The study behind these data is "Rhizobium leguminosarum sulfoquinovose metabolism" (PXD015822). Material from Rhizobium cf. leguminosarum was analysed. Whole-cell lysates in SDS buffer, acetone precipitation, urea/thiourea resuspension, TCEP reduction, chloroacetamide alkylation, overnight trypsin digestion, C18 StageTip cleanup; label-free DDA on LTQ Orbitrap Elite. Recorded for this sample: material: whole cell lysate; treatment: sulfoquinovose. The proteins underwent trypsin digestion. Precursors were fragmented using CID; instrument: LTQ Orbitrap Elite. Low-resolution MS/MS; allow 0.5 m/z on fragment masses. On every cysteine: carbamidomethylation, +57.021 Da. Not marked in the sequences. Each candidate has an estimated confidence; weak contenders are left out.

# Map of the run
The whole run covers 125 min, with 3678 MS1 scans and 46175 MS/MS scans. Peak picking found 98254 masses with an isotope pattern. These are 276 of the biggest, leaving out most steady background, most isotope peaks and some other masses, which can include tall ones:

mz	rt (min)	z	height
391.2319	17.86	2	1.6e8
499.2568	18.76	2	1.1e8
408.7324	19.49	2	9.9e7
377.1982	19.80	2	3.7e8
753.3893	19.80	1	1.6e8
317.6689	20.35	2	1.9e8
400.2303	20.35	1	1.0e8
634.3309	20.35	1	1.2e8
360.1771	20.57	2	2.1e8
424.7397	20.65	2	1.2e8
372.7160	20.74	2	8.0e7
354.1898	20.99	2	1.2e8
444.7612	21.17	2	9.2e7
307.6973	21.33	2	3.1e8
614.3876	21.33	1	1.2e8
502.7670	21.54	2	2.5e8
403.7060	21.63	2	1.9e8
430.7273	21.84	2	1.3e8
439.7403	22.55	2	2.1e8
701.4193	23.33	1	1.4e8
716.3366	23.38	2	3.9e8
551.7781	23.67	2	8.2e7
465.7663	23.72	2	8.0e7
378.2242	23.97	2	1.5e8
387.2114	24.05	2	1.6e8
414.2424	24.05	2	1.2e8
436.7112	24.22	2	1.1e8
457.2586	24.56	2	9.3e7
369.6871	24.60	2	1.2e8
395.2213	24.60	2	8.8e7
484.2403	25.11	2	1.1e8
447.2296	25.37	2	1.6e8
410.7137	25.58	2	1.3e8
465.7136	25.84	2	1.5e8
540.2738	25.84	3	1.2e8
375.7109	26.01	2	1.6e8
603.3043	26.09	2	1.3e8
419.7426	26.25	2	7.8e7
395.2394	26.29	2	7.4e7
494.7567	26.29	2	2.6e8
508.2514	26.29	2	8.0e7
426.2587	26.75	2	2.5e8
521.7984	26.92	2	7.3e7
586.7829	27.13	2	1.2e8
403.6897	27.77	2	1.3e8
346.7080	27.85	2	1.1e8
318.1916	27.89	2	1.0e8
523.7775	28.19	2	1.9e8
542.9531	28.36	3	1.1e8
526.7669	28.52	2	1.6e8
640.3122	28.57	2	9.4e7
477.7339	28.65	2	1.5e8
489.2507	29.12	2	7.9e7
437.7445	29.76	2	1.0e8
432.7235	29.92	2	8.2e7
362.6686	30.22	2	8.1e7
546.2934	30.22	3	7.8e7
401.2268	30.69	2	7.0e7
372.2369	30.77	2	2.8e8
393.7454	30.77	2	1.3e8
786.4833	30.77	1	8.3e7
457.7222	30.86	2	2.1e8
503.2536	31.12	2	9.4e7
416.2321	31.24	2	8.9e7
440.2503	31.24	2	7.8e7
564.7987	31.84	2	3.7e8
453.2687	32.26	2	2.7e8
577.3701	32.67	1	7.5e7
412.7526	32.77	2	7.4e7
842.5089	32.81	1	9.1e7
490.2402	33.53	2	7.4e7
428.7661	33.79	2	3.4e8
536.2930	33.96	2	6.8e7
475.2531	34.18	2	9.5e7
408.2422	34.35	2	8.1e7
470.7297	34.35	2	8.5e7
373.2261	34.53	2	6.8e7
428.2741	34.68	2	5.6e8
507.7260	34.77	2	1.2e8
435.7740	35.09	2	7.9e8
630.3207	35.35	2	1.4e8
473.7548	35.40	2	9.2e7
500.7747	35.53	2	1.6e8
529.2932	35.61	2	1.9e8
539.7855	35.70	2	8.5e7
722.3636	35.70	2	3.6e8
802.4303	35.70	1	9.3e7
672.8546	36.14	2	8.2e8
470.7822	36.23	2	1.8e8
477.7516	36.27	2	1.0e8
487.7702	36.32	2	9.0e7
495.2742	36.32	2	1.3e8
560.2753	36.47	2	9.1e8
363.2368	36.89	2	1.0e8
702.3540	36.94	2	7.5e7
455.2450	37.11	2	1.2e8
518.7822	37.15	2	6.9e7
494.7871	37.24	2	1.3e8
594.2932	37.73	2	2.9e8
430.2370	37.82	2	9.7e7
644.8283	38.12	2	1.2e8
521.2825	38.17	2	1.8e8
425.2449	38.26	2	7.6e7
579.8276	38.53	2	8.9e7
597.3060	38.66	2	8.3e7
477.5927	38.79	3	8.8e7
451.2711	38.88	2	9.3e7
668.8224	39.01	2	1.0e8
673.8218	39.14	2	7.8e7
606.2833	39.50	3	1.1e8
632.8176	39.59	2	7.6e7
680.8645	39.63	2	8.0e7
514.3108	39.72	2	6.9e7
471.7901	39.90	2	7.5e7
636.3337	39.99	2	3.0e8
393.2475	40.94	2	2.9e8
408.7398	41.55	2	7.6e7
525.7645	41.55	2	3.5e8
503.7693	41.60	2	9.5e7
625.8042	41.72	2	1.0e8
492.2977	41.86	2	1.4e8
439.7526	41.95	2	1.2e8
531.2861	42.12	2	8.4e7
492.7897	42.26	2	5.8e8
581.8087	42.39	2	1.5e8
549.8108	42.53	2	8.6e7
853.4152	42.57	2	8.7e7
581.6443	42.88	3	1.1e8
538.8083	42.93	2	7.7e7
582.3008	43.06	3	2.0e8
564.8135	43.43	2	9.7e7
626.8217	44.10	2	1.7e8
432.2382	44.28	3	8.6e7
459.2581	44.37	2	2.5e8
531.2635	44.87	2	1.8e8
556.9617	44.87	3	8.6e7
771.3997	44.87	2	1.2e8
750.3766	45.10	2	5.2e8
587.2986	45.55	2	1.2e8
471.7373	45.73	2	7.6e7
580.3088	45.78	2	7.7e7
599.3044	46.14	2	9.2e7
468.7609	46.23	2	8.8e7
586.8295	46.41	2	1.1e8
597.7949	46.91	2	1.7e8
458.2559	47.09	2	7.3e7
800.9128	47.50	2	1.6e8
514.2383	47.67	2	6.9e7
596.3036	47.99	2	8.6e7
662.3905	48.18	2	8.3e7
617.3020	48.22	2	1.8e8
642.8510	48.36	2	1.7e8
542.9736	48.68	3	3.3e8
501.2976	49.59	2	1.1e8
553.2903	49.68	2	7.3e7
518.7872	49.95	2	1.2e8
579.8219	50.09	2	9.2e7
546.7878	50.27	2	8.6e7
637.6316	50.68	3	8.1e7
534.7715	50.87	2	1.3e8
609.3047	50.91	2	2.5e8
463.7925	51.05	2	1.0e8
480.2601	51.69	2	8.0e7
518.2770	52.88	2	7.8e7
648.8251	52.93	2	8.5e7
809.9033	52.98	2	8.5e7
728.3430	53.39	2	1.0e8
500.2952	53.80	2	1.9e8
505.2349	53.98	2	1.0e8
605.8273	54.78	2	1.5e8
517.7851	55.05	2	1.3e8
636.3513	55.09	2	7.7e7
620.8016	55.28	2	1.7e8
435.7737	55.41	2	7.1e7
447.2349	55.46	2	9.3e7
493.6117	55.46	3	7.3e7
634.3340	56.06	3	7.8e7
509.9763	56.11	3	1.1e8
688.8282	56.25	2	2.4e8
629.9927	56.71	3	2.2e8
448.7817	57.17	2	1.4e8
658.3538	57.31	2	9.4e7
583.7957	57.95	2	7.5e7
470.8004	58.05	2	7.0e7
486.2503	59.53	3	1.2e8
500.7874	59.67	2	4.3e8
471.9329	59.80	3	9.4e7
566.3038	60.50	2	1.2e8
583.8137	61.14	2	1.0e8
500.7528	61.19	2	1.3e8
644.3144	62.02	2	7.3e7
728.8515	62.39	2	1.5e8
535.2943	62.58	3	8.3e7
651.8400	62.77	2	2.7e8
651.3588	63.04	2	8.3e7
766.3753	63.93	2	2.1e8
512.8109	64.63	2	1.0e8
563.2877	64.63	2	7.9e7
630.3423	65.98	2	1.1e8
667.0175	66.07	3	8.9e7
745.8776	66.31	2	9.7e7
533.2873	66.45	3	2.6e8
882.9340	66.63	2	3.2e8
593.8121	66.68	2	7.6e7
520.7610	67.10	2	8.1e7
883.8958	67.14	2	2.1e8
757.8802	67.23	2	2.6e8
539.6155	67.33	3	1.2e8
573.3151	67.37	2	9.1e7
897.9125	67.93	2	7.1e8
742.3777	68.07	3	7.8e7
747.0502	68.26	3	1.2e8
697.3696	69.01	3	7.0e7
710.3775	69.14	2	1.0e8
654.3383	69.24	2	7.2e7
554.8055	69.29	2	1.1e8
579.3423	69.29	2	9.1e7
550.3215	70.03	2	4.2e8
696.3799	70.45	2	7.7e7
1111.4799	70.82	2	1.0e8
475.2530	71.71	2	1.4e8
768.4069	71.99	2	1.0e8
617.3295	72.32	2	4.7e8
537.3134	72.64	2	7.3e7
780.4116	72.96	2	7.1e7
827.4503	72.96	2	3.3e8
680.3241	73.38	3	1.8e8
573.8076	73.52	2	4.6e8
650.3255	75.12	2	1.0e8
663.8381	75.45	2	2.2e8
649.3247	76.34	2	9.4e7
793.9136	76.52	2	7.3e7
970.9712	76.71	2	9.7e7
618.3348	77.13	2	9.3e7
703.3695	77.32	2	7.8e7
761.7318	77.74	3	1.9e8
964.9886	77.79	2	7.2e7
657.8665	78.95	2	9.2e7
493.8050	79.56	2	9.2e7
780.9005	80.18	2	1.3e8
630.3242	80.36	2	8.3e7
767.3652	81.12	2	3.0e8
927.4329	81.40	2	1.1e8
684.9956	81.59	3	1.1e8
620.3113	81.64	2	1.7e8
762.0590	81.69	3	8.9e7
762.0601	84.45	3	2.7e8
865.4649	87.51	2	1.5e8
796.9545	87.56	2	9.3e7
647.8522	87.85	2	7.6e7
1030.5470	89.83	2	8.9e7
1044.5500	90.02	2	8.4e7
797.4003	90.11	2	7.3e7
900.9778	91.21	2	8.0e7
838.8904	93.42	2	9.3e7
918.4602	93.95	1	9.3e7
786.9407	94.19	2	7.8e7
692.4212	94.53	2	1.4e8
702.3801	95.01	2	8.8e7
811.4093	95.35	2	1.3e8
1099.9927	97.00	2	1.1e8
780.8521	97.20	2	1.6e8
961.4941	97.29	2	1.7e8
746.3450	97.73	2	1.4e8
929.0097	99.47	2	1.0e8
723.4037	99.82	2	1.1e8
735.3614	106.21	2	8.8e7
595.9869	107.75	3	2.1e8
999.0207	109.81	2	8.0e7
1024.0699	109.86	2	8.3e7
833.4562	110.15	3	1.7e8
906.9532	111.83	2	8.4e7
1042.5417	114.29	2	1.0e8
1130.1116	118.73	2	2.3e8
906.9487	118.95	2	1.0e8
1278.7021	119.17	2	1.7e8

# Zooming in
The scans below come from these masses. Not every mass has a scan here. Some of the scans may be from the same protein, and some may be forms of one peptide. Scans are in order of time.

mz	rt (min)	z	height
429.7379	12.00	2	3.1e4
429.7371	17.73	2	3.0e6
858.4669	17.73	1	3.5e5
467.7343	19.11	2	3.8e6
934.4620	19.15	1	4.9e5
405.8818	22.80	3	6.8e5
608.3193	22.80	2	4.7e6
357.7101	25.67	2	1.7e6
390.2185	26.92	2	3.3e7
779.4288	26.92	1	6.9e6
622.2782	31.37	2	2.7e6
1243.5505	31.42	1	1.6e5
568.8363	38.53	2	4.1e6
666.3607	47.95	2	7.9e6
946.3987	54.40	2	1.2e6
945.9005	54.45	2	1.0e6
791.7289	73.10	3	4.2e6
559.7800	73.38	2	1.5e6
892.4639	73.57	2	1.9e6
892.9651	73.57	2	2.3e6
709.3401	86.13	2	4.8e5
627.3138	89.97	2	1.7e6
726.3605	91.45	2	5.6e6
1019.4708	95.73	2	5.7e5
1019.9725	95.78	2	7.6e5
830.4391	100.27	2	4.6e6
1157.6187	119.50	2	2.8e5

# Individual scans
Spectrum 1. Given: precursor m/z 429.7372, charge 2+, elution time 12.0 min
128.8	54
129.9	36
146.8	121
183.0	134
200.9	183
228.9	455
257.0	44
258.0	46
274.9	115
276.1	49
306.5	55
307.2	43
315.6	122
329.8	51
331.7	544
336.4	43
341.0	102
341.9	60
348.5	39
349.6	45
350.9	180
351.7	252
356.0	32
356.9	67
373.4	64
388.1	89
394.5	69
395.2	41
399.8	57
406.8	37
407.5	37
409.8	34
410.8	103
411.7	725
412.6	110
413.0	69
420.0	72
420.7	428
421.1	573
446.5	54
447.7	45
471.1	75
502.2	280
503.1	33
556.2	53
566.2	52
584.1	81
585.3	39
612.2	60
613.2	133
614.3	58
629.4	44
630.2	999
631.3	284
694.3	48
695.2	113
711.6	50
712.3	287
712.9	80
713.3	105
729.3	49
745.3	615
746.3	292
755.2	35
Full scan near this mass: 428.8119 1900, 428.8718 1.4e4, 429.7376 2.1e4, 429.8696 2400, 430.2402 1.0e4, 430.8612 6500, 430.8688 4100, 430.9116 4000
What it could be:
1. IDQNLQK - 99%
Ion assignments: y1 = 146.8, y2 = 274.9, y3 = 388.1, y4 = 502.2, y5 = 630.2, y5++ = 315.6, y6 = 745.3, b2 = 228.9, b3 = 356.9, b4 = 471.1, b5 = 584.1, b6 = 712.3, y2-H2O = 257.0, y2-NH3 = 258.0, y5-NH3 = 613.2, b5-H2O = 566.2, b6-H2O = 694.3, b6-NH3 = 695.2, a2 = 200.9, prec-H2O++ = 421.1, y4 isotope = 503.1, b5 isotope = 585.3, y5-NH3 isotope = 614.3, y5 isotope = 631.3, y6 isotope = 746.3

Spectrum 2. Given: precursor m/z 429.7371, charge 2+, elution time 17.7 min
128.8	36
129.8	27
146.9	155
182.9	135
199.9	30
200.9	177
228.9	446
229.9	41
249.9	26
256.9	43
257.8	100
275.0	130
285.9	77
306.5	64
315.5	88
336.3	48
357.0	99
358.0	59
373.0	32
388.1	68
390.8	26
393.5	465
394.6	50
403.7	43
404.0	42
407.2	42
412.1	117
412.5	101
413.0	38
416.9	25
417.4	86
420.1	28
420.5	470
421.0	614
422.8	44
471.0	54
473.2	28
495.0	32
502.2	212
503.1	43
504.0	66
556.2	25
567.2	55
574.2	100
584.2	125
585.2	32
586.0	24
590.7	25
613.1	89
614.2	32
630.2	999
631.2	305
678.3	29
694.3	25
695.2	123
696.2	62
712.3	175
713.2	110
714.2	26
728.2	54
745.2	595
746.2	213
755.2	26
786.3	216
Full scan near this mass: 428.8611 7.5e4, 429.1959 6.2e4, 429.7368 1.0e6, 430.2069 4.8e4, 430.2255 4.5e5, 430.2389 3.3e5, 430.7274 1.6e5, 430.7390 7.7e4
The same precursor as scan 1, but 6 min later. Shared peaks include that scan's b6, y1, y2, y3, y4, y5, y5++ and y6.
What it could be:
1. IDQNLQK - 99%
Ion assignments: y1 = 146.9, y2 = 275.0, y3 = 388.1, y4 = 502.2, y5 = 630.2, y5++ = 315.5, y6 = 745.2, y6++ = 373.0, b2 = 228.9, b3 = 357.0, b4 = 471.0, b5 = 584.2, b6 = 712.3, y5-NH3 = 613.1, y6-NH3 = 728.2, b5-NH3 = 567.2, b6-H2O = 694.3, b6-NH3 = 695.2, a2 = 200.9, a5 = 556.2, prec-H2O++ = 421.0, y4 isotope = 503.1, b5 isotope = 585.2, y5-NH3 isotope = 614.2, y5 isotope = 631.2, b6-NH3 isotope = 696.2, y6 isotope = 746.2

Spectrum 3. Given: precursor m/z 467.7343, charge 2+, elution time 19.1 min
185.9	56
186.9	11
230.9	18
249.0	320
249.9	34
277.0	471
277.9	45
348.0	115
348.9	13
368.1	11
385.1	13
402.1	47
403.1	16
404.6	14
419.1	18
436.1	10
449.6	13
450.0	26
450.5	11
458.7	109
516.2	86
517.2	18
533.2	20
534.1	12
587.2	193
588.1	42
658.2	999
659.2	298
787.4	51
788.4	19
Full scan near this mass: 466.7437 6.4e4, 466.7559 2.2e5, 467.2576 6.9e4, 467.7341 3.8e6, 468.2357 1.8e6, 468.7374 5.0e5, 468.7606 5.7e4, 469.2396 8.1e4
What it could be:
1. FEAANPGTK - 99%
Ion assignments: y4 = 402.1, y5 = 516.2, y6 = 587.2, y7 = 658.2, y8 = 787.4, b2 = 277.0, b3 = 348.0, b4 = 419.1, b5 = 533.2, a2 = 249.0, prec-H2O++ = 458.7, y4 isotope = 403.1, y5 isotope = 517.2, y6 isotope = 588.1, y7 isotope = 659.2

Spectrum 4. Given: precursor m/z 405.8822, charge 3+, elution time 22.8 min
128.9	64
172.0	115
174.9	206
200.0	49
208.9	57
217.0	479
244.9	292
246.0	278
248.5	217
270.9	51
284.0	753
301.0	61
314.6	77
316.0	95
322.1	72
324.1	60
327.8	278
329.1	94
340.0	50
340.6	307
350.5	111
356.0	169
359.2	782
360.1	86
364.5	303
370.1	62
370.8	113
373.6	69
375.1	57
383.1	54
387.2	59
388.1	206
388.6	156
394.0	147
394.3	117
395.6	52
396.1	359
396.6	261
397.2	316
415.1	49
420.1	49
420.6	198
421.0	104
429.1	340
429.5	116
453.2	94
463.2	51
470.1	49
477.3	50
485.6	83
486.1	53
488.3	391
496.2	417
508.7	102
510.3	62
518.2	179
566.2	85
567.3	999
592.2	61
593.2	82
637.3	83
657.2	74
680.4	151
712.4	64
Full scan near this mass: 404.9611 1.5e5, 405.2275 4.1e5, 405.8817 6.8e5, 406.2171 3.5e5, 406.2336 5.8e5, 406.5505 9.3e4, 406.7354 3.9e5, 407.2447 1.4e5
What it could be:
1. AKLDDNAELAR - 99%
Ion assignments: y1 = 174.9, y3 = 359.2, y4 = 488.3, y9++ = 508.7, b2 = 200.0, b6 = 657.2, b6++ = 329.1, b7++ = 364.5, b8++ = 429.1, b9++ = 485.6, y4-H2O = 470.1, a2 = 172.0, y3 isotope = 360.1

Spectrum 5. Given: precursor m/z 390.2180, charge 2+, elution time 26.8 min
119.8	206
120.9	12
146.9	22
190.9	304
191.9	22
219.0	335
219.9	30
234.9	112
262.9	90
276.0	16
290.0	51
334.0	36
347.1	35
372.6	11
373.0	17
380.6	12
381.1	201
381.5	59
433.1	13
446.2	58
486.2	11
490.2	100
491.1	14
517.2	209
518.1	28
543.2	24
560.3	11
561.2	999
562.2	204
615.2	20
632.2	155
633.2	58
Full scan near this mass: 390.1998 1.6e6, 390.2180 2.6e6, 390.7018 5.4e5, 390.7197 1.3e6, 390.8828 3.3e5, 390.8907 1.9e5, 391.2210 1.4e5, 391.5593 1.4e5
What it could be:
1. FAATLEK - 98%
Ion assignments: y1 = 146.9, y4 = 490.2, y5 = 561.2, y6 = 632.2, b2 = 219.0, b3 = 290.0, b6 = 633.2, y5-H2O = 543.2, b5-H2O = 486.2, a2 = 190.9, prec-H2O++ = 381.1, y4 isotope = 491.1, y5 isotope = 562.2

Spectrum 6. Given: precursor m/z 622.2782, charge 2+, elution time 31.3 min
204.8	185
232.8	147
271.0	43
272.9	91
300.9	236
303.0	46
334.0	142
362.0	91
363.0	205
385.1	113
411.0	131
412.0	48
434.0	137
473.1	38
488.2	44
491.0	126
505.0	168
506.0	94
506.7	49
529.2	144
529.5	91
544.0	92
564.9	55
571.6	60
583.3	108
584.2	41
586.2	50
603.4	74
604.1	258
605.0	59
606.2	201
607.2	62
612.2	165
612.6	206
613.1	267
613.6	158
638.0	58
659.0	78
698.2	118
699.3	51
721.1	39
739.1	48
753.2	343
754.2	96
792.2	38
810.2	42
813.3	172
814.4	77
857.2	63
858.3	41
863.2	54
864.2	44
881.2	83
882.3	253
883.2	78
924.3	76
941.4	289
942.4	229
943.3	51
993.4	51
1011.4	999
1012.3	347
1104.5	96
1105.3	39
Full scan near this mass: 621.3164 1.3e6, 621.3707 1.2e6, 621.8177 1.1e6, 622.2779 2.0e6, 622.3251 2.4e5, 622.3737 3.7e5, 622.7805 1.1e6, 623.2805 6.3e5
What it could be:
1. TMEEFTAASEK - 99%
Ion assignments: y3 = 363.0, y4 = 434.0, y5 = 505.0, y6 = 606.2, y7 = 753.2, y8 = 882.3, y9 = 1011.4, y10++ = 571.6, b2 = 232.8, b3 = 362.0, b4 = 491.0, b5 = 638.0, b6 = 739.1, b7 = 810.2, b8 = 881.2, y9-H2O = 993.4, b4-H2O = 473.1, b6-H2O = 721.1, b7-H2O = 792.2, b8-H2O = 863.2, a2 = 204.8, a3 = 334.0, prec-H2O++ = 613.1, y6 isotope = 607.2, y7 isotope = 754.2, y8 isotope = 883.2, y9 isotope = 1012.3

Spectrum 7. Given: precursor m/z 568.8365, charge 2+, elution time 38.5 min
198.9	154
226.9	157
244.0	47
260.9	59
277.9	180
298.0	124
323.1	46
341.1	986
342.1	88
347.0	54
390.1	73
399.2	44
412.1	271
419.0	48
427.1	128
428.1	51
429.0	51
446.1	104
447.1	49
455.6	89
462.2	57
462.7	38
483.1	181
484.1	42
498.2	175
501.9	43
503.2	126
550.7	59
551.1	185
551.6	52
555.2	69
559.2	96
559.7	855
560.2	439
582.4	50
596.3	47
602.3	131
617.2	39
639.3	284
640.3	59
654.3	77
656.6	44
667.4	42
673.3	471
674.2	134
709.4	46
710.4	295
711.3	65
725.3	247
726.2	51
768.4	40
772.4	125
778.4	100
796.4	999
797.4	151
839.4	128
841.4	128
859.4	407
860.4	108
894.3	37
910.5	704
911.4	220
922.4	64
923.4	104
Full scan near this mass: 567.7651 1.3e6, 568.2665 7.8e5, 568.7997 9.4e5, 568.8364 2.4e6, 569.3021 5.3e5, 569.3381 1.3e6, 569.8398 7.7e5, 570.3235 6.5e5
What it could be:
1. LLAEAGVAAPPK - 99%
Ion assignments: y2 = 244.0, y3 = 341.1, y4 = 412.1, y5 = 483.1, y6 = 582.4, y7 = 639.3, y8 = 710.4, y9 = 839.4, y10 = 910.5, y10++ = 455.6, b3 = 298.0, b4 = 427.1, b5 = 498.2, b6 = 555.2, b7 = 654.3, b8 = 725.3, b9 = 796.4, y3-H2O = 323.1, b9-H2O = 778.4, a4 = 399.2, a9 = 768.4, prec-H2O++ = 559.7, b4 isotope = 428.1, y5 isotope = 484.1, y7 isotope = 640.3, y8 isotope = 711.3, b8 isotope = 726.2, b9 isotope = 797.4, y10 isotope = 911.4

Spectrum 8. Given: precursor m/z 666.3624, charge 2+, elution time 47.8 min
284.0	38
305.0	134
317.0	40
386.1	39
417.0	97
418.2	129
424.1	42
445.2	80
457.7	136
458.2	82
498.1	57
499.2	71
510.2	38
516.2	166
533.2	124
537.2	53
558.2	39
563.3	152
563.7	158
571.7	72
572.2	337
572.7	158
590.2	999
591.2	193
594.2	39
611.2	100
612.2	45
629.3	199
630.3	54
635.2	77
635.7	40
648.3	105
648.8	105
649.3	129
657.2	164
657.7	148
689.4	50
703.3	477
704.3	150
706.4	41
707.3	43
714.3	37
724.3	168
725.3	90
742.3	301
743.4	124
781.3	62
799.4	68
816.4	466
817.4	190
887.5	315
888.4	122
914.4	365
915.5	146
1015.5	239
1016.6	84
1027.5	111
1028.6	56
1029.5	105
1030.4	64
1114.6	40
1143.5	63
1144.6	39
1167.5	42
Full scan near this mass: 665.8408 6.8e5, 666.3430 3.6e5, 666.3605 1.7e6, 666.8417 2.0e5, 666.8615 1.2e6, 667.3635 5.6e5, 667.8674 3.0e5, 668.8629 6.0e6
What it could be:
1. TSQQALLGDISAK - 99%
Ion assignments: y3 = 305.0, y4 = 418.2, y5 = 533.2, y6 = 590.2, y7 = 703.3, y8 = 816.4, y9 = 887.5, y10 = 1015.5, y11 = 1143.5, y11++ = 572.2, b3 = 317.0, b4 = 445.2, b5 = 516.2, b6 = 629.3, b7 = 742.3, b9 = 914.4, b10 = 1027.5, b11 = 1114.6, y11-H2O++ = 563.3, b5-H2O = 498.1, b5-NH3 = 499.2, b6-H2O = 611.2, b7-H2O = 724.3, b8-H2O = 781.3, b12-H2O = 1167.5, prec-H2O++ = 657.2, y6 isotope = 591.2, b6 isotope = 630.3, y7 isotope = 704.3, b7 isotope = 743.4, y8 isotope = 817.4, y9 isotope = 888.4, b9 isotope = 915.5, y10 isotope = 1016.6, b10 isotope = 1028.6, y11 isotope = 1144.6

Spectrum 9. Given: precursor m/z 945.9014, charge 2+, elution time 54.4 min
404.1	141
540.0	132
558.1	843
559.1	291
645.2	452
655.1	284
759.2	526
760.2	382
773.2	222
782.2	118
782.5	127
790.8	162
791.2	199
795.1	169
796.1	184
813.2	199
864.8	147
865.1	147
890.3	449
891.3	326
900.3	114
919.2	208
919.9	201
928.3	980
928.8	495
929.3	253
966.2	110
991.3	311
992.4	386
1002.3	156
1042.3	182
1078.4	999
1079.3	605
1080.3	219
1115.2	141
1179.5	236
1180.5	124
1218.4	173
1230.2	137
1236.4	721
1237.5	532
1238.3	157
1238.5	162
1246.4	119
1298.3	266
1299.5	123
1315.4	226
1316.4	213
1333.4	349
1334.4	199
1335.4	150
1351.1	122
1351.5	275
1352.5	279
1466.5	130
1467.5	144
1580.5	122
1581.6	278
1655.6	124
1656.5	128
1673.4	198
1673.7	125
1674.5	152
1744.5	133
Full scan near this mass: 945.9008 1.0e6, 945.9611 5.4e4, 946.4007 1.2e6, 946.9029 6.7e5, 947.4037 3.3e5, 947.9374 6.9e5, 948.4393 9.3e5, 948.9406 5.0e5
What it could be:
1. YFNDDGTSTMNSPGWAK - 99%
Ion assignments: y3 = 404.1, y5 = 558.1, y6 = 645.2, y7 = 759.2, y8 = 890.3, y9 = 991.3, y10 = 1078.4, y11 = 1179.5, y12 = 1236.4, y13 = 1351.5, y14 = 1466.5, y15 = 1580.5, y15++ = 791.2, b4 = 540.0, b5 = 655.1, b7 = 813.2, b8 = 900.3, b11 = 1246.4, b12 = 1333.4, b15 = 1673.4, b16 = 1744.5, y12-H2O = 1218.4, b7-H2O = 795.1, b7-NH3 = 796.1, b10-NH3 = 1115.2, b12-H2O = 1315.4, b15-H2O = 1655.6, y5 isotope = 559.1, y8 isotope = 891.3, y10 isotope = 1079.3, y11 isotope = 1180.5, y12 isotope = 1237.5, b12-H2O isotope = 1316.4, y13 isotope = 1352.5, y14 isotope = 1467.5

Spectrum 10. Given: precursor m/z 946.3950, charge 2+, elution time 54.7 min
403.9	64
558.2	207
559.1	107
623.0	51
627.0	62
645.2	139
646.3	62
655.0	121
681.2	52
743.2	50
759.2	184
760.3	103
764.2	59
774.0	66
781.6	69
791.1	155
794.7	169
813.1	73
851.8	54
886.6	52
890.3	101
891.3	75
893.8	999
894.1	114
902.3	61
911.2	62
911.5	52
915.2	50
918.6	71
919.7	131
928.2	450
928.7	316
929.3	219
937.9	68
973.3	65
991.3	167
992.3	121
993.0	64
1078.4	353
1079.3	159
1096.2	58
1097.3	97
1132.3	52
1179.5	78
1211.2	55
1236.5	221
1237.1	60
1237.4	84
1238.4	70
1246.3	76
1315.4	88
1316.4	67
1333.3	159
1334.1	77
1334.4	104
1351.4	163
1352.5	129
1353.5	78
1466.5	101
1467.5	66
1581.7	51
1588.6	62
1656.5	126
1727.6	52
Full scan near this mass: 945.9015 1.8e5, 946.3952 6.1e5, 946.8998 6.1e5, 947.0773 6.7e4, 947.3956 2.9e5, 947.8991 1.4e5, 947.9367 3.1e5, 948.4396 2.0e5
What it could be:
1. YFNDDGTSTMNSPGWAK selected as M+1 - 80%
2. YFNDDGTSTMN[+0.9840]SPGWAK - 5%
3. none of these - 15%
Deamidation and a 13C precursor both add about 1 Da.
Ion assignments (first sequence): y5 = 558.2, y6 = 645.2, y7 = 759.2, y8 = 890.3, y9 = 991.3, y10 = 1078.4, y11 = 1179.5, y12 = 1236.5, y13 = 1351.4, y14 = 1466.5, y15++ = 791.1, b5 = 655.0, b7 = 813.1, b10 = 1132.3, b11 = 1246.3, b12 = 1333.3, b12-H2O = 1315.4, b15-NH3 = 1656.5, a5 = 627.0, y6 isotope = 646.3, y7 isotope = 760.3, y9 isotope = 992.3, y10 isotope = 1079.3, b12 isotope = 1334.1, y13 isotope = 1352.5, y14 isotope = 1467.5

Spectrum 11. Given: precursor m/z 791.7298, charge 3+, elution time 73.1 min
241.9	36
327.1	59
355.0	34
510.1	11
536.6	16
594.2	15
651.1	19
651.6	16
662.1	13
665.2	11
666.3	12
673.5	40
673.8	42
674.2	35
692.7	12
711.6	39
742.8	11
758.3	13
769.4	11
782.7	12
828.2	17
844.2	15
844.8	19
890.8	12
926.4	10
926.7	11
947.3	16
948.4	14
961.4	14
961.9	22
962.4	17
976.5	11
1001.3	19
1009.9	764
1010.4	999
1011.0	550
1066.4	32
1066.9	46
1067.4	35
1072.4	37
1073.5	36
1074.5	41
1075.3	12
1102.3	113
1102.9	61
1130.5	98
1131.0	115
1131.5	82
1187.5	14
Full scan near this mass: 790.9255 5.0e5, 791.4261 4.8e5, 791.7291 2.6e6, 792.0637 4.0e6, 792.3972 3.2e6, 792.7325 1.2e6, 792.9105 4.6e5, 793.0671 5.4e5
What it could be:
1. IGALPAYTAAEKDPFYAGDQFK - 99%
Ion assignments: y9 = 1072.4, y17++ = 961.9, y18++ = 1010.4, y18+++ = 673.8, y19++ = 1066.9, y20++ = 1102.3, y21++ = 1131.0, b3 = 241.9, b4 = 355.0, a4 = 327.1

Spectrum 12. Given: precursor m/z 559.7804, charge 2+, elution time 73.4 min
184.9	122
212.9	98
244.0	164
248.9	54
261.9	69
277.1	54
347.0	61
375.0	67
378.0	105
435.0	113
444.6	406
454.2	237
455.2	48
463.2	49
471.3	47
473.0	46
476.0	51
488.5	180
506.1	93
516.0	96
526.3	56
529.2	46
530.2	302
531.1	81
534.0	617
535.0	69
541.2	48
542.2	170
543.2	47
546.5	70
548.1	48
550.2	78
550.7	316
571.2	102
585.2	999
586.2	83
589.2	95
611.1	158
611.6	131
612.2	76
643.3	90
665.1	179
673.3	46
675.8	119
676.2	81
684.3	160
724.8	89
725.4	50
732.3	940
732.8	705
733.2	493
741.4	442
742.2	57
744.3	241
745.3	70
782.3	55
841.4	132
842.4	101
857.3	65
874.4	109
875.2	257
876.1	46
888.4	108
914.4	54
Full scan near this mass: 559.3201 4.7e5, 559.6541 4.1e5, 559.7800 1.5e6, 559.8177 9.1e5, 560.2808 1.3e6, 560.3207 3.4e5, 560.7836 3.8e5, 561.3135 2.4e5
What it could be:
1. DDFGVMPLPK - 99%
Ion assignments: y2 = 244.0, y4 = 454.2, y5 = 585.2, y6 = 684.3, y7 = 741.4, y8 = 888.4, y8++ = 444.6, b3 = 378.0, b4 = 435.0, b5 = 534.0, b6 = 665.1, b8 = 875.2, b2-H2O = 212.9, b5-H2O = 516.0, b8-H2O = 857.3, a5 = 506.1, prec-H2O++ = 550.7, y4 isotope = 455.2, b5 isotope = 535.0, y5 isotope = 586.2, y7 isotope = 742.2, b8 isotope = 876.1

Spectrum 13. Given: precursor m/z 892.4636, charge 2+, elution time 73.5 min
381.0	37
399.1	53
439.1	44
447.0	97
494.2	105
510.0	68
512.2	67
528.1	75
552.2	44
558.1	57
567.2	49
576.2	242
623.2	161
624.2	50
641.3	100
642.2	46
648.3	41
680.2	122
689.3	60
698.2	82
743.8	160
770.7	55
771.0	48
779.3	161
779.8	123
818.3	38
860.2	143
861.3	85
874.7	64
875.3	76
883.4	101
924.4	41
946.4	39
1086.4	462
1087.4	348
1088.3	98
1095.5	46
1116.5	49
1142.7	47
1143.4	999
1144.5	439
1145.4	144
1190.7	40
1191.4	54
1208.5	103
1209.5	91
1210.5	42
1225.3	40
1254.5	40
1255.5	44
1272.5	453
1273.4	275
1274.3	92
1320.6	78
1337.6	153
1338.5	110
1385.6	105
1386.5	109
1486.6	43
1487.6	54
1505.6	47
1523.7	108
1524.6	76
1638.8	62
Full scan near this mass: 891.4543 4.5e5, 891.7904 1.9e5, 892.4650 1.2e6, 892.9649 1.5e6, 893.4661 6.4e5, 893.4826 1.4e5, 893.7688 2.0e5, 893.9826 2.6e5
What it could be:
1. LIATLEGPEGNIEWNK - 50%
2. LIATLEGPEGNLEWNK - 50%
I/L variants: identical fragment masses.
Ion assignments (first sequence): y3 = 447.0, y4 = 576.2, y5 = 689.3, y7 = 860.2, y9 = 1086.4, y10 = 1143.4, y11 = 1272.5, y12 = 1385.6, y13 = 1486.6, y13++ = 743.8, y14++ = 779.3, b4 = 399.1, b5 = 512.2, b6 = 641.3, b7 = 698.2, b9 = 924.4, b11 = 1095.5, b12 = 1208.5, b13 = 1337.6, b14 = 1523.7, y4-H2O = 558.1, y11-H2O = 1254.5, y11-NH3 = 1255.5, b4-H2O = 381.0, b5-H2O = 494.2, b6-H2O = 623.2, b7-H2O = 680.2, b13-NH3 = 1320.6, b14-H2O = 1505.6, prec-H2O++ = 883.4, b6 isotope = 642.2, y7 isotope = 861.3, y9 isotope = 1087.4, y10 isotope = 1144.5, b12 isotope = 1209.5, y11 isotope = 1273.4, b13 isotope = 1338.5, y12 isotope = 1386.5, b14 isotope = 1524.6

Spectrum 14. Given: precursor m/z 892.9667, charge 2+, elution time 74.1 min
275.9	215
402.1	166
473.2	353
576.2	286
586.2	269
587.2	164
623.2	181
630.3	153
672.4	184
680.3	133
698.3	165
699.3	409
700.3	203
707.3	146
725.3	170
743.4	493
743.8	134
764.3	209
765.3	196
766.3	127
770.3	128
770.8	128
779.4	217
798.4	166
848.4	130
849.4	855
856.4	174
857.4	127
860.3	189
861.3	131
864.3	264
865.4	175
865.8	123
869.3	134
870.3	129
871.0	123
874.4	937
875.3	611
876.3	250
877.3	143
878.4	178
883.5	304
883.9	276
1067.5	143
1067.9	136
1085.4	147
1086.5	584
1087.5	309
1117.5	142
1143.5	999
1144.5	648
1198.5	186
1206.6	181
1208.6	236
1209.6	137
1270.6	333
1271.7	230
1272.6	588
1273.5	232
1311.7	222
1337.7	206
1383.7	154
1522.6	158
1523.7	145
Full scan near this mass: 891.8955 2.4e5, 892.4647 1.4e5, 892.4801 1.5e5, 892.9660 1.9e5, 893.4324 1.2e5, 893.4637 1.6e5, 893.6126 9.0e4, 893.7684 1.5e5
What it could be:
1. LIATLEGPEGNIEWNK selected as M+1 - 50%
2. LIATLEGPEGNLEWNK selected as M+1 - 50%
I/L variants: identical fragment masses.
Ion assignments (first sequence): y4 = 576.2, y7 = 860.3, y9 = 1086.5, y10 = 1143.5, y11 = 1272.6, y13++ = 743.8, y14++ = 779.4, b7 = 698.3, b12 = 1208.6, b13 = 1337.7, y5-NH3 = 672.4, b7-H2O = 680.3, a11 = 1067.5, prec-H2O++ = 883.5, y7 isotope = 861.3, y9 isotope = 1087.5, y10 isotope = 1144.5, b12 isotope = 1209.6, y11 isotope = 1273.5

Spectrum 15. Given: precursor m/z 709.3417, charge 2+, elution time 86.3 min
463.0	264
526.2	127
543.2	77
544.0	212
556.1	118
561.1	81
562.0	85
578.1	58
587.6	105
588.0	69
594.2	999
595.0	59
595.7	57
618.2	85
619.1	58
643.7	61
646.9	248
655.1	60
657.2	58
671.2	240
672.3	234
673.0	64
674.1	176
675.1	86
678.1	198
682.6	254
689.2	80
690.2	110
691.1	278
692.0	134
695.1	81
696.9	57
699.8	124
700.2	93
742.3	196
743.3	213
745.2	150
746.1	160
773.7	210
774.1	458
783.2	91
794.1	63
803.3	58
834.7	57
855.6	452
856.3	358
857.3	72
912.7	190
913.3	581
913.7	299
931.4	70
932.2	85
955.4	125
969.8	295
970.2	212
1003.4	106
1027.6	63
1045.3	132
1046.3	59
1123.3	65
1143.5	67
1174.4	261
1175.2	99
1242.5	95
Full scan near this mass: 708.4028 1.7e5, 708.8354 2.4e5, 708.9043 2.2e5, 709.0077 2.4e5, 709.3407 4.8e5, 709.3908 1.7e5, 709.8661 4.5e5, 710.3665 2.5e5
What it could be: no confident match

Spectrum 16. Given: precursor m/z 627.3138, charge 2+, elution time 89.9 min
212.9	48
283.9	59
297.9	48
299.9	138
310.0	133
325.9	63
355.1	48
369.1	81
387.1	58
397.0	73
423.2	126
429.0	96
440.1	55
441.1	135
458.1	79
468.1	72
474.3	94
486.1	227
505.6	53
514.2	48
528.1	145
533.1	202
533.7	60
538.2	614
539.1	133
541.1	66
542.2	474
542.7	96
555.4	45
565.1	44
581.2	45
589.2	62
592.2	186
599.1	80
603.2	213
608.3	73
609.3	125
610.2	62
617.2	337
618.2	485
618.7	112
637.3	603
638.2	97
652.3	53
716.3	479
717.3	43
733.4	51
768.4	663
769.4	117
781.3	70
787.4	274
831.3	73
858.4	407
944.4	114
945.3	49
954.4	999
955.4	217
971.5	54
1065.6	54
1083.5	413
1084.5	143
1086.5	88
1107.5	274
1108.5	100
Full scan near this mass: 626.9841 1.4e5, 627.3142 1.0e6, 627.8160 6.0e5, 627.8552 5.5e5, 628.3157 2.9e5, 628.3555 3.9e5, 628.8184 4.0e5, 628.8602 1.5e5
What it could be:
1. GIEWMVDLYK - 99%
Ion assignments: y2 = 310.0, y3 = 423.2, y4 = 538.2, y5 = 637.3, y6 = 768.4, y7 = 954.4, y8 = 1083.5, y8++ = 542.2, b3 = 299.9, b4 = 486.1, b5 = 617.2, b6 = 716.3, b7 = 831.3, b8 = 944.4, b9 = 1107.5, y8-H2O = 1065.6, b4-H2O = 468.1, a4 = 458.1, a5 = 589.2, b5-H2O or y9++ = 599.1, prec-H2O++ = 618.2, y4 isotope = 539.1, y5 isotope = 638.2, b6 isotope = 717.3, y6 isotope = 769.4, b8 isotope = 945.3, y7 isotope = 955.4, y8 isotope = 1084.5, b9 isotope = 1108.5

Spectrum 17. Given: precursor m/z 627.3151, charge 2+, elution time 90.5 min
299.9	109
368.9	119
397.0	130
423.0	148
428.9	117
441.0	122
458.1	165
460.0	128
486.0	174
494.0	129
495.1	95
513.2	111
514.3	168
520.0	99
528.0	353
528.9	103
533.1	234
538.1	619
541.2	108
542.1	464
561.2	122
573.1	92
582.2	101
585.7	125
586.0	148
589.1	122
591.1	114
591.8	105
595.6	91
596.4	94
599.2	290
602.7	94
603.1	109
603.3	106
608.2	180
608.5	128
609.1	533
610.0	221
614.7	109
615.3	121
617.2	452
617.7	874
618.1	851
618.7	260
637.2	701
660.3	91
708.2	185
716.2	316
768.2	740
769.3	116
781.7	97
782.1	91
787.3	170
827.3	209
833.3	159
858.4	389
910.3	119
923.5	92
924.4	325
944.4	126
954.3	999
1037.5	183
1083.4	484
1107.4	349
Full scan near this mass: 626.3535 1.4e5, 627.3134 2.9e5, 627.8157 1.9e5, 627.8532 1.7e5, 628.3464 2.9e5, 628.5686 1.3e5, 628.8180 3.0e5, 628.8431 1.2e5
The same precursor as scan 16. The peaks in common include scan 16's b9, y3, y4, y5, y6, y7, y8 and y8++.
What it could be:
1. GIEWMVDLYK - 99%
Ion assignments: y3 = 423.0, y4 = 538.1, y5 = 637.2, y6 = 768.2, y7 = 954.3, y8 = 1083.4, y8++ = 542.1, b3 = 299.9, b4 = 486.0, b5 = 617.2, b6 = 716.2, b8 = 944.4, b9 = 1107.4, a4 = 458.1, b5-H2O or y9++ = 599.2, prec-H2O++ = 618.1, y6 isotope = 769.3

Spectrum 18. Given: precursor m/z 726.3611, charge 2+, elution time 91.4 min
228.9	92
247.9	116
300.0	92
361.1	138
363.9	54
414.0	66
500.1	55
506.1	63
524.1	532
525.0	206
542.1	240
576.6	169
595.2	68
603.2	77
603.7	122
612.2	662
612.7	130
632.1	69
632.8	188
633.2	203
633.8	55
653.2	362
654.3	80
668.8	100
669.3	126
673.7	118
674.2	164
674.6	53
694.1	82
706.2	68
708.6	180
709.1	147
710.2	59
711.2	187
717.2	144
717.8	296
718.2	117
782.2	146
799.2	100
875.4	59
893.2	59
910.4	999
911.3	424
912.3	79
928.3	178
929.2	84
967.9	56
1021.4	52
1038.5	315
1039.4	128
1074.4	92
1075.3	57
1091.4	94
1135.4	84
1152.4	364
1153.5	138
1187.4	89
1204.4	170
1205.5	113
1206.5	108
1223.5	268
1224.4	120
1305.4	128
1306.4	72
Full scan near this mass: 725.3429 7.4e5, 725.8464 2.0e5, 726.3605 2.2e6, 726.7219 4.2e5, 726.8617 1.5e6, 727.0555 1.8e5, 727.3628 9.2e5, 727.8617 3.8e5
What it could be:
1. DLANQWAEYLTK - 99%
Ion assignments: y2 = 247.9, y3 = 361.1, y5 = 653.2, y7 = 910.4, y8 = 1038.5, y9 = 1152.4, y9++ = 576.6, y10 = 1223.5, y10++ = 612.2, y11++ = 669.3, b2 = 228.9, b3 = 300.0, b4 = 414.0, b5 = 542.1, b7 = 799.2, b8 = 928.3, b9 = 1091.4, b10 = 1204.4, b11 = 1305.4, y4-H2O = 506.1, y6-H2O = 706.2, y7-NH3 = 893.2, y8-NH3 = 1021.4, y9-NH3 = 1135.4, y10-H2O++ = 603.2, b6-NH3 = 711.2, b7-NH3 = 782.2, b9-NH3 = 1074.4, b10-NH3 = 1187.4, y4 or b5-H2O = 524.1, prec-H2O++ = 717.2, y5 isotope = 654.3, y7 isotope = 911.3, b8 isotope = 929.2, y8 isotope = 1039.4, b9-NH3 isotope = 1075.3, y9 isotope = 1153.5, b10 isotope = 1205.5, y10 isotope = 1224.4, b11 isotope = 1306.4

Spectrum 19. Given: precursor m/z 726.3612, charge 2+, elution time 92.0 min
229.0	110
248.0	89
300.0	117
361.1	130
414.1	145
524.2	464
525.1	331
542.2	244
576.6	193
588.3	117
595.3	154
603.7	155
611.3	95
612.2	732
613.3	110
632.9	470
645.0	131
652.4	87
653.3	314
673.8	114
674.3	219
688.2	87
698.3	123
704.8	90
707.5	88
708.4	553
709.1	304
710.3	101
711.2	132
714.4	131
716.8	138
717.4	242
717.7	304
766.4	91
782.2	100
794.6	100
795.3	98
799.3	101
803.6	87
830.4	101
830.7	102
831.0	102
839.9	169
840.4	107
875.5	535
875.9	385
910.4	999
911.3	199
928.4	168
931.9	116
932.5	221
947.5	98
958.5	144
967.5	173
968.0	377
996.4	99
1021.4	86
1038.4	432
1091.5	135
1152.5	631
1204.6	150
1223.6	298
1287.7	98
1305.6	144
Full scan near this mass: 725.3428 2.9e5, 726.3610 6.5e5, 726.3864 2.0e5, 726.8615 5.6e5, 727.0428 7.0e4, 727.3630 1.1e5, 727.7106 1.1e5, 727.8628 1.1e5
The same precursor as scan 18. Shared peaks include scan 18's y2, y3, y5, y7, y8, y9, y10 and y10++.
What it could be:
1. DLANQWAEYLTK - 99%
Ion assignments: y2 = 248.0, y3 = 361.1, y5 = 653.3, y7 = 910.4, y8 = 1038.4, y9 = 1152.5, y10 = 1223.6, y10++ = 612.2, b2 = 229.0, b3 = 300.0, b4 = 414.1, b5 = 542.2, b7 = 799.3, b8 = 928.4, b9 = 1091.5, b10 = 1204.6, b11 = 1305.6, b6-NH3 = 711.2, b7-NH3 = 782.2, y4 or b5-H2O = 524.2, prec-H2O++ = 717.7

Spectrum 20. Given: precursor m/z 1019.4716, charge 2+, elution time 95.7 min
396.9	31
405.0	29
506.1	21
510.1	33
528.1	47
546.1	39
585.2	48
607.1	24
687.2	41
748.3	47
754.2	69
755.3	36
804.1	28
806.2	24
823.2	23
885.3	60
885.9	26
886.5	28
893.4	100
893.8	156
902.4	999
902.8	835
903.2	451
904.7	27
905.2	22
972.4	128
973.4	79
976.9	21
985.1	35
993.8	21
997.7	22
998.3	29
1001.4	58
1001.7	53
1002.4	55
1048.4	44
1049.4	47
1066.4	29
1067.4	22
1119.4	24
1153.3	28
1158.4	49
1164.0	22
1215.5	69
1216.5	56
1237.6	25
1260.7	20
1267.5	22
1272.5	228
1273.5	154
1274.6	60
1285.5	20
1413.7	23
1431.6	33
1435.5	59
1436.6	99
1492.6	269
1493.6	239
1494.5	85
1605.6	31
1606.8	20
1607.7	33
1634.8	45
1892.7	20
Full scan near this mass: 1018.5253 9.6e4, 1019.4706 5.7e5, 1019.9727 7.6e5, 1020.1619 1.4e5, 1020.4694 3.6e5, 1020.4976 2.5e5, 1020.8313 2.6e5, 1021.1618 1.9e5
What it could be:
1. SFPTIGYGGWSMFTTSGNK - 99%
Ion assignments: y5 = 506.1, y6 = 607.1, y7 = 754.2, y8 = 885.3, y9 = 972.4, y10 = 1158.4, y11 = 1215.5, y12 = 1272.5, y13 = 1435.5, y14 = 1492.6, y17++ = 902.4, b5 = 546.1, b8 = 823.2, b10 = 1066.4, b13 = 1431.6, y17-H2O++ = 893.4, b6-H2O = 585.2, b7-H2O = 748.3, b10-H2O = 1048.4, b10-NH3 = 1049.4, b12-NH3 = 1267.5, y7 isotope = 755.3, y9 isotope = 973.4, b10 isotope = 1067.4, y11 isotope = 1216.5, y12 isotope = 1273.5, y14 isotope = 1493.6

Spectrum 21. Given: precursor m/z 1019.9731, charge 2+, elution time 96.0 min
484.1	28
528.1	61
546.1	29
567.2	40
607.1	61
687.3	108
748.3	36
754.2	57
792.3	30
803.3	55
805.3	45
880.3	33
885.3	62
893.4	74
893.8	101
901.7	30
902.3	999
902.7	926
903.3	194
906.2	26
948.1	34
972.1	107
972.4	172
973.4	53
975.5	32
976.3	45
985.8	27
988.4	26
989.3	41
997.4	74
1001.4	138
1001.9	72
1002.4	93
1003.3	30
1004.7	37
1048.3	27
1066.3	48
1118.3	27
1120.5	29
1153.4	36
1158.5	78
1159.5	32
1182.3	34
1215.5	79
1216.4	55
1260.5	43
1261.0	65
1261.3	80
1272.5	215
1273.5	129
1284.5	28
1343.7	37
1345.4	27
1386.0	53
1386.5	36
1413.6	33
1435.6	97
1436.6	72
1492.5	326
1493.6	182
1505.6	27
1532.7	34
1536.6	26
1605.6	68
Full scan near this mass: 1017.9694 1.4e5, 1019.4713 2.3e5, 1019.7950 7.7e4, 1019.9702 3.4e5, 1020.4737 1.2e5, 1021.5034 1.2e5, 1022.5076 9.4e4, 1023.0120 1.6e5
What it could be:
1. SFPTIGYGGWSMFTTSGNK selected as M+1 - 99%
Ion assignments: y6 = 607.1, y7 = 754.2, y8 = 885.3, y9 = 972.4, y10 = 1158.5, y11 = 1215.5, y12 = 1272.5, y13 = 1435.6, y14 = 1492.5, y15++ = 803.3, y17++ = 902.3, b5 = 546.1, b9 = 880.3, b10 = 1066.3, b11 = 1153.4, b12 = 1284.5, b14 = 1532.7, b7-H2O = 748.3, b8-H2O = 805.3, b10-H2O = 1048.3, b13-H2O = 1413.6, y9 isotope = 973.4, y10 isotope = 1159.5, y11 isotope = 1216.4, y12 isotope = 1273.5, y13 isotope = 1436.6, y14 isotope = 1493.6

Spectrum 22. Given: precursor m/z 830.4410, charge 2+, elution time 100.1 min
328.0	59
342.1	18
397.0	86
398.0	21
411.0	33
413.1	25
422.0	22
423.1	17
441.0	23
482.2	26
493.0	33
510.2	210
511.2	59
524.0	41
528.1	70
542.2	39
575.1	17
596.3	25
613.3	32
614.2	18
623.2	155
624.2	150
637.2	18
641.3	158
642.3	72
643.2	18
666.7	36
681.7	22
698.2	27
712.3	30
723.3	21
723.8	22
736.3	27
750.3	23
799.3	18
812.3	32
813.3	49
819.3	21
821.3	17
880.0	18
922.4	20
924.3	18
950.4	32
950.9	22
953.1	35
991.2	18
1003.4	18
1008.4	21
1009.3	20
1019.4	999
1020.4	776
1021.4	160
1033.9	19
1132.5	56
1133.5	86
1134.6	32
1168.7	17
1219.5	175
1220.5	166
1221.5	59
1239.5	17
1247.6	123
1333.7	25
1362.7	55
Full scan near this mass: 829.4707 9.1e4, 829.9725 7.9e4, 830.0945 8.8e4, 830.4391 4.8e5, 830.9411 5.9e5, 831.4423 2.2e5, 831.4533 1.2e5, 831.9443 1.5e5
What it could be:
1. VDIISLPWNEAFQK - 99%
Ion assignments: y3 = 422.0, y4 = 493.0, y6 = 736.3, y7 = 922.4, y8 = 1019.4, y9 = 1132.5, y10 = 1219.5, y12++ = 723.3, b3 = 328.0, b4 = 441.0, b5 = 528.1, b6 = 641.3, b5-H2O = 510.2, b6-H2O = 623.2, a4 = 413.1, a6 = 613.3, b6 isotope = 642.3, y8 isotope = 1020.4

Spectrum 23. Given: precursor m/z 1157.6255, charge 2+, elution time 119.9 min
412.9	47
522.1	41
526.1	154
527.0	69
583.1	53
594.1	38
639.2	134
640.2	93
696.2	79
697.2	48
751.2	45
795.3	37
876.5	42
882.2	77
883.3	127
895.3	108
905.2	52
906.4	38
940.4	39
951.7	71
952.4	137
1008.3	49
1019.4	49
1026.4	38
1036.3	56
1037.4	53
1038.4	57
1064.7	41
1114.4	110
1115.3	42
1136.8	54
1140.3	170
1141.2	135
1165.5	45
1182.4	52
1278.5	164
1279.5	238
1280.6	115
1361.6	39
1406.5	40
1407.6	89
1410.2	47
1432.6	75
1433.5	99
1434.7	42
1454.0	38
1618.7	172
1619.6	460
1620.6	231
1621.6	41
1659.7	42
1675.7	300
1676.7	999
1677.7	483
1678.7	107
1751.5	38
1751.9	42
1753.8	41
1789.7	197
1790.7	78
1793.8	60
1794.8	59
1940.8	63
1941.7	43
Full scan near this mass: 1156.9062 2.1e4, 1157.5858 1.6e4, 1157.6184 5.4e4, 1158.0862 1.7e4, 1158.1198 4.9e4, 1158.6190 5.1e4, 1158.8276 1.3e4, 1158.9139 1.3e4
What it could be:
1. DLALLIGPDQPWLSTTAFLDK - 90%
Ion assignments: y4 = 522.1, y7 = 795.3, y8 = 882.2, y11 = 1278.5, y12 = 1406.5, y14 = 1618.7, y15 = 1675.7, y16++ = 895.3, b5 = 526.1, b6 = 639.2, b7 = 696.2, b10 = 1036.3, b13 = 1432.6, b10-NH3 = 1019.4, b5 isotope = 527.0

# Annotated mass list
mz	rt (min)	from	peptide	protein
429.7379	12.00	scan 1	IDQNLQK	Isocitrate dehydrogenase [NADP] (A0A179BVF0)
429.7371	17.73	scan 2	IDQNLQK	Isocitrate dehydrogenase [NADP] (A0A179BVF0)
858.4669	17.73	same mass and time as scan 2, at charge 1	IDQNLQK	Isocitrate dehydrogenase [NADP] (A0A179BVF0)
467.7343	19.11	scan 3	FEAANPGTK	Extracellular solute-binding protein (A0A6P0B1Q3)
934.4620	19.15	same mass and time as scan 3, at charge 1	FEAANPGTK	Extracellular solute-binding protein (A0A6P0B1Q3)
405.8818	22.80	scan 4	AKLDDNAELAR	Isocitrate dehydrogenase [NADP] (A0A179BVF0)
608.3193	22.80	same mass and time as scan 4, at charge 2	AKLDDNAELAR	Isocitrate dehydrogenase [NADP] (A0A179BVF0)
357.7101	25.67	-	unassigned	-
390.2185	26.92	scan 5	FAATLEK	Isocitrate dehydrogenase [NADP] (A0A179BVF0)
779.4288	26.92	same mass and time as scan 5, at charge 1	FAATLEK	Isocitrate dehydrogenase [NADP] (A0A179BVF0)
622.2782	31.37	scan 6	TMEEFTAASEK	Extracellular solute-binding protein (A0A6P0B1Q3)
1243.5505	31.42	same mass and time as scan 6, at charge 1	TMEEFTAASEK	Extracellular solute-binding protein (A0A6P0B1Q3)
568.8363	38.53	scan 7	LLAEAGVAAPPK	Extracellular solute-binding protein (A0A6P0B1Q3)
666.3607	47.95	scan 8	TSQQALLGDISAK	Extracellular solute-binding protein (A0A6P0B1Q3)
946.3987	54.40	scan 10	YFNDDGTSTMNSPGWAK selected as M+1 (uncertain)	Extracellular solute-binding protein (A0A6P0B1Q3)
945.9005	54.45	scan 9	YFNDDGTSTMNSPGWAK	Extracellular solute-binding protein (A0A6P0B1Q3)
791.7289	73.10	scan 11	IGALPAYTAAEKDPFYAGDQFK	Extracellular solute-binding protein (A0A6P0B1Q3)
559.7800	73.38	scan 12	DDFGVMPLPK	Extracellular solute-binding protein (A0A6P0B1Q3)
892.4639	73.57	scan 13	LIATLEGPEGNIEWNK (I or L uncertain)	Extracellular solute-binding protein (A0A6P0B1Q3)
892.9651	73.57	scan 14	LIATLEGPEGNIEWNK selected as M+1 (I or L uncertain)	Extracellular solute-binding protein (A0A6P0B1Q3)
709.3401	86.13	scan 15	unassigned	-
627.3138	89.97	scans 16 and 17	GIEWMVDLYK	Extracellular solute-binding protein (A0A6P0B1Q3)
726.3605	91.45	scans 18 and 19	DLANQWAEYLTK	Extracellular solute-binding protein (A0A6P0B1Q3)
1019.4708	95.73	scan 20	SFPTIGYGGWSMFTTSGNK	Extracellular solute-binding protein (A0A6P0B1Q3)
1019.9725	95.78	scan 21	SFPTIGYGGWSMFTTSGNK selected as M+1	Extracellular solute-binding protein (A0A6P0B1Q3)
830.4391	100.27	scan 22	VDIISLPWNEAFQK	Extracellular solute-binding protein (A0A6P0B1Q3)
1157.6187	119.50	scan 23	DLALLIGPDQPWLSTTAFLDK	Isocitrate dehydrogenase [NADP] (A0A179BVF0)

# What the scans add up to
- Scans 1, 2, 4, 5 and 23: 4 peptides of Isocitrate dehydrogenase [NADP] (A4U53_18620, A0A179BVF0, Rhizobium leguminosarum). These scans cover residues 342-359 and 373-400 of its 403 residues.
- Scans 3, 6, 7, 8, 9, 10, 11, 12, 13, 14, 16, 17, 18, 19, 20, 21 and 22: 12 peptides of Extracellular solute-binding protein (GR204_03770, A0A6P0B1Q3, Rhizobium leguminosarum). These scans cover residues 46-68, 147-169, 204-230, 275-284, 290-308, 314-329, 331-352 and 386-410 of its 419 residues.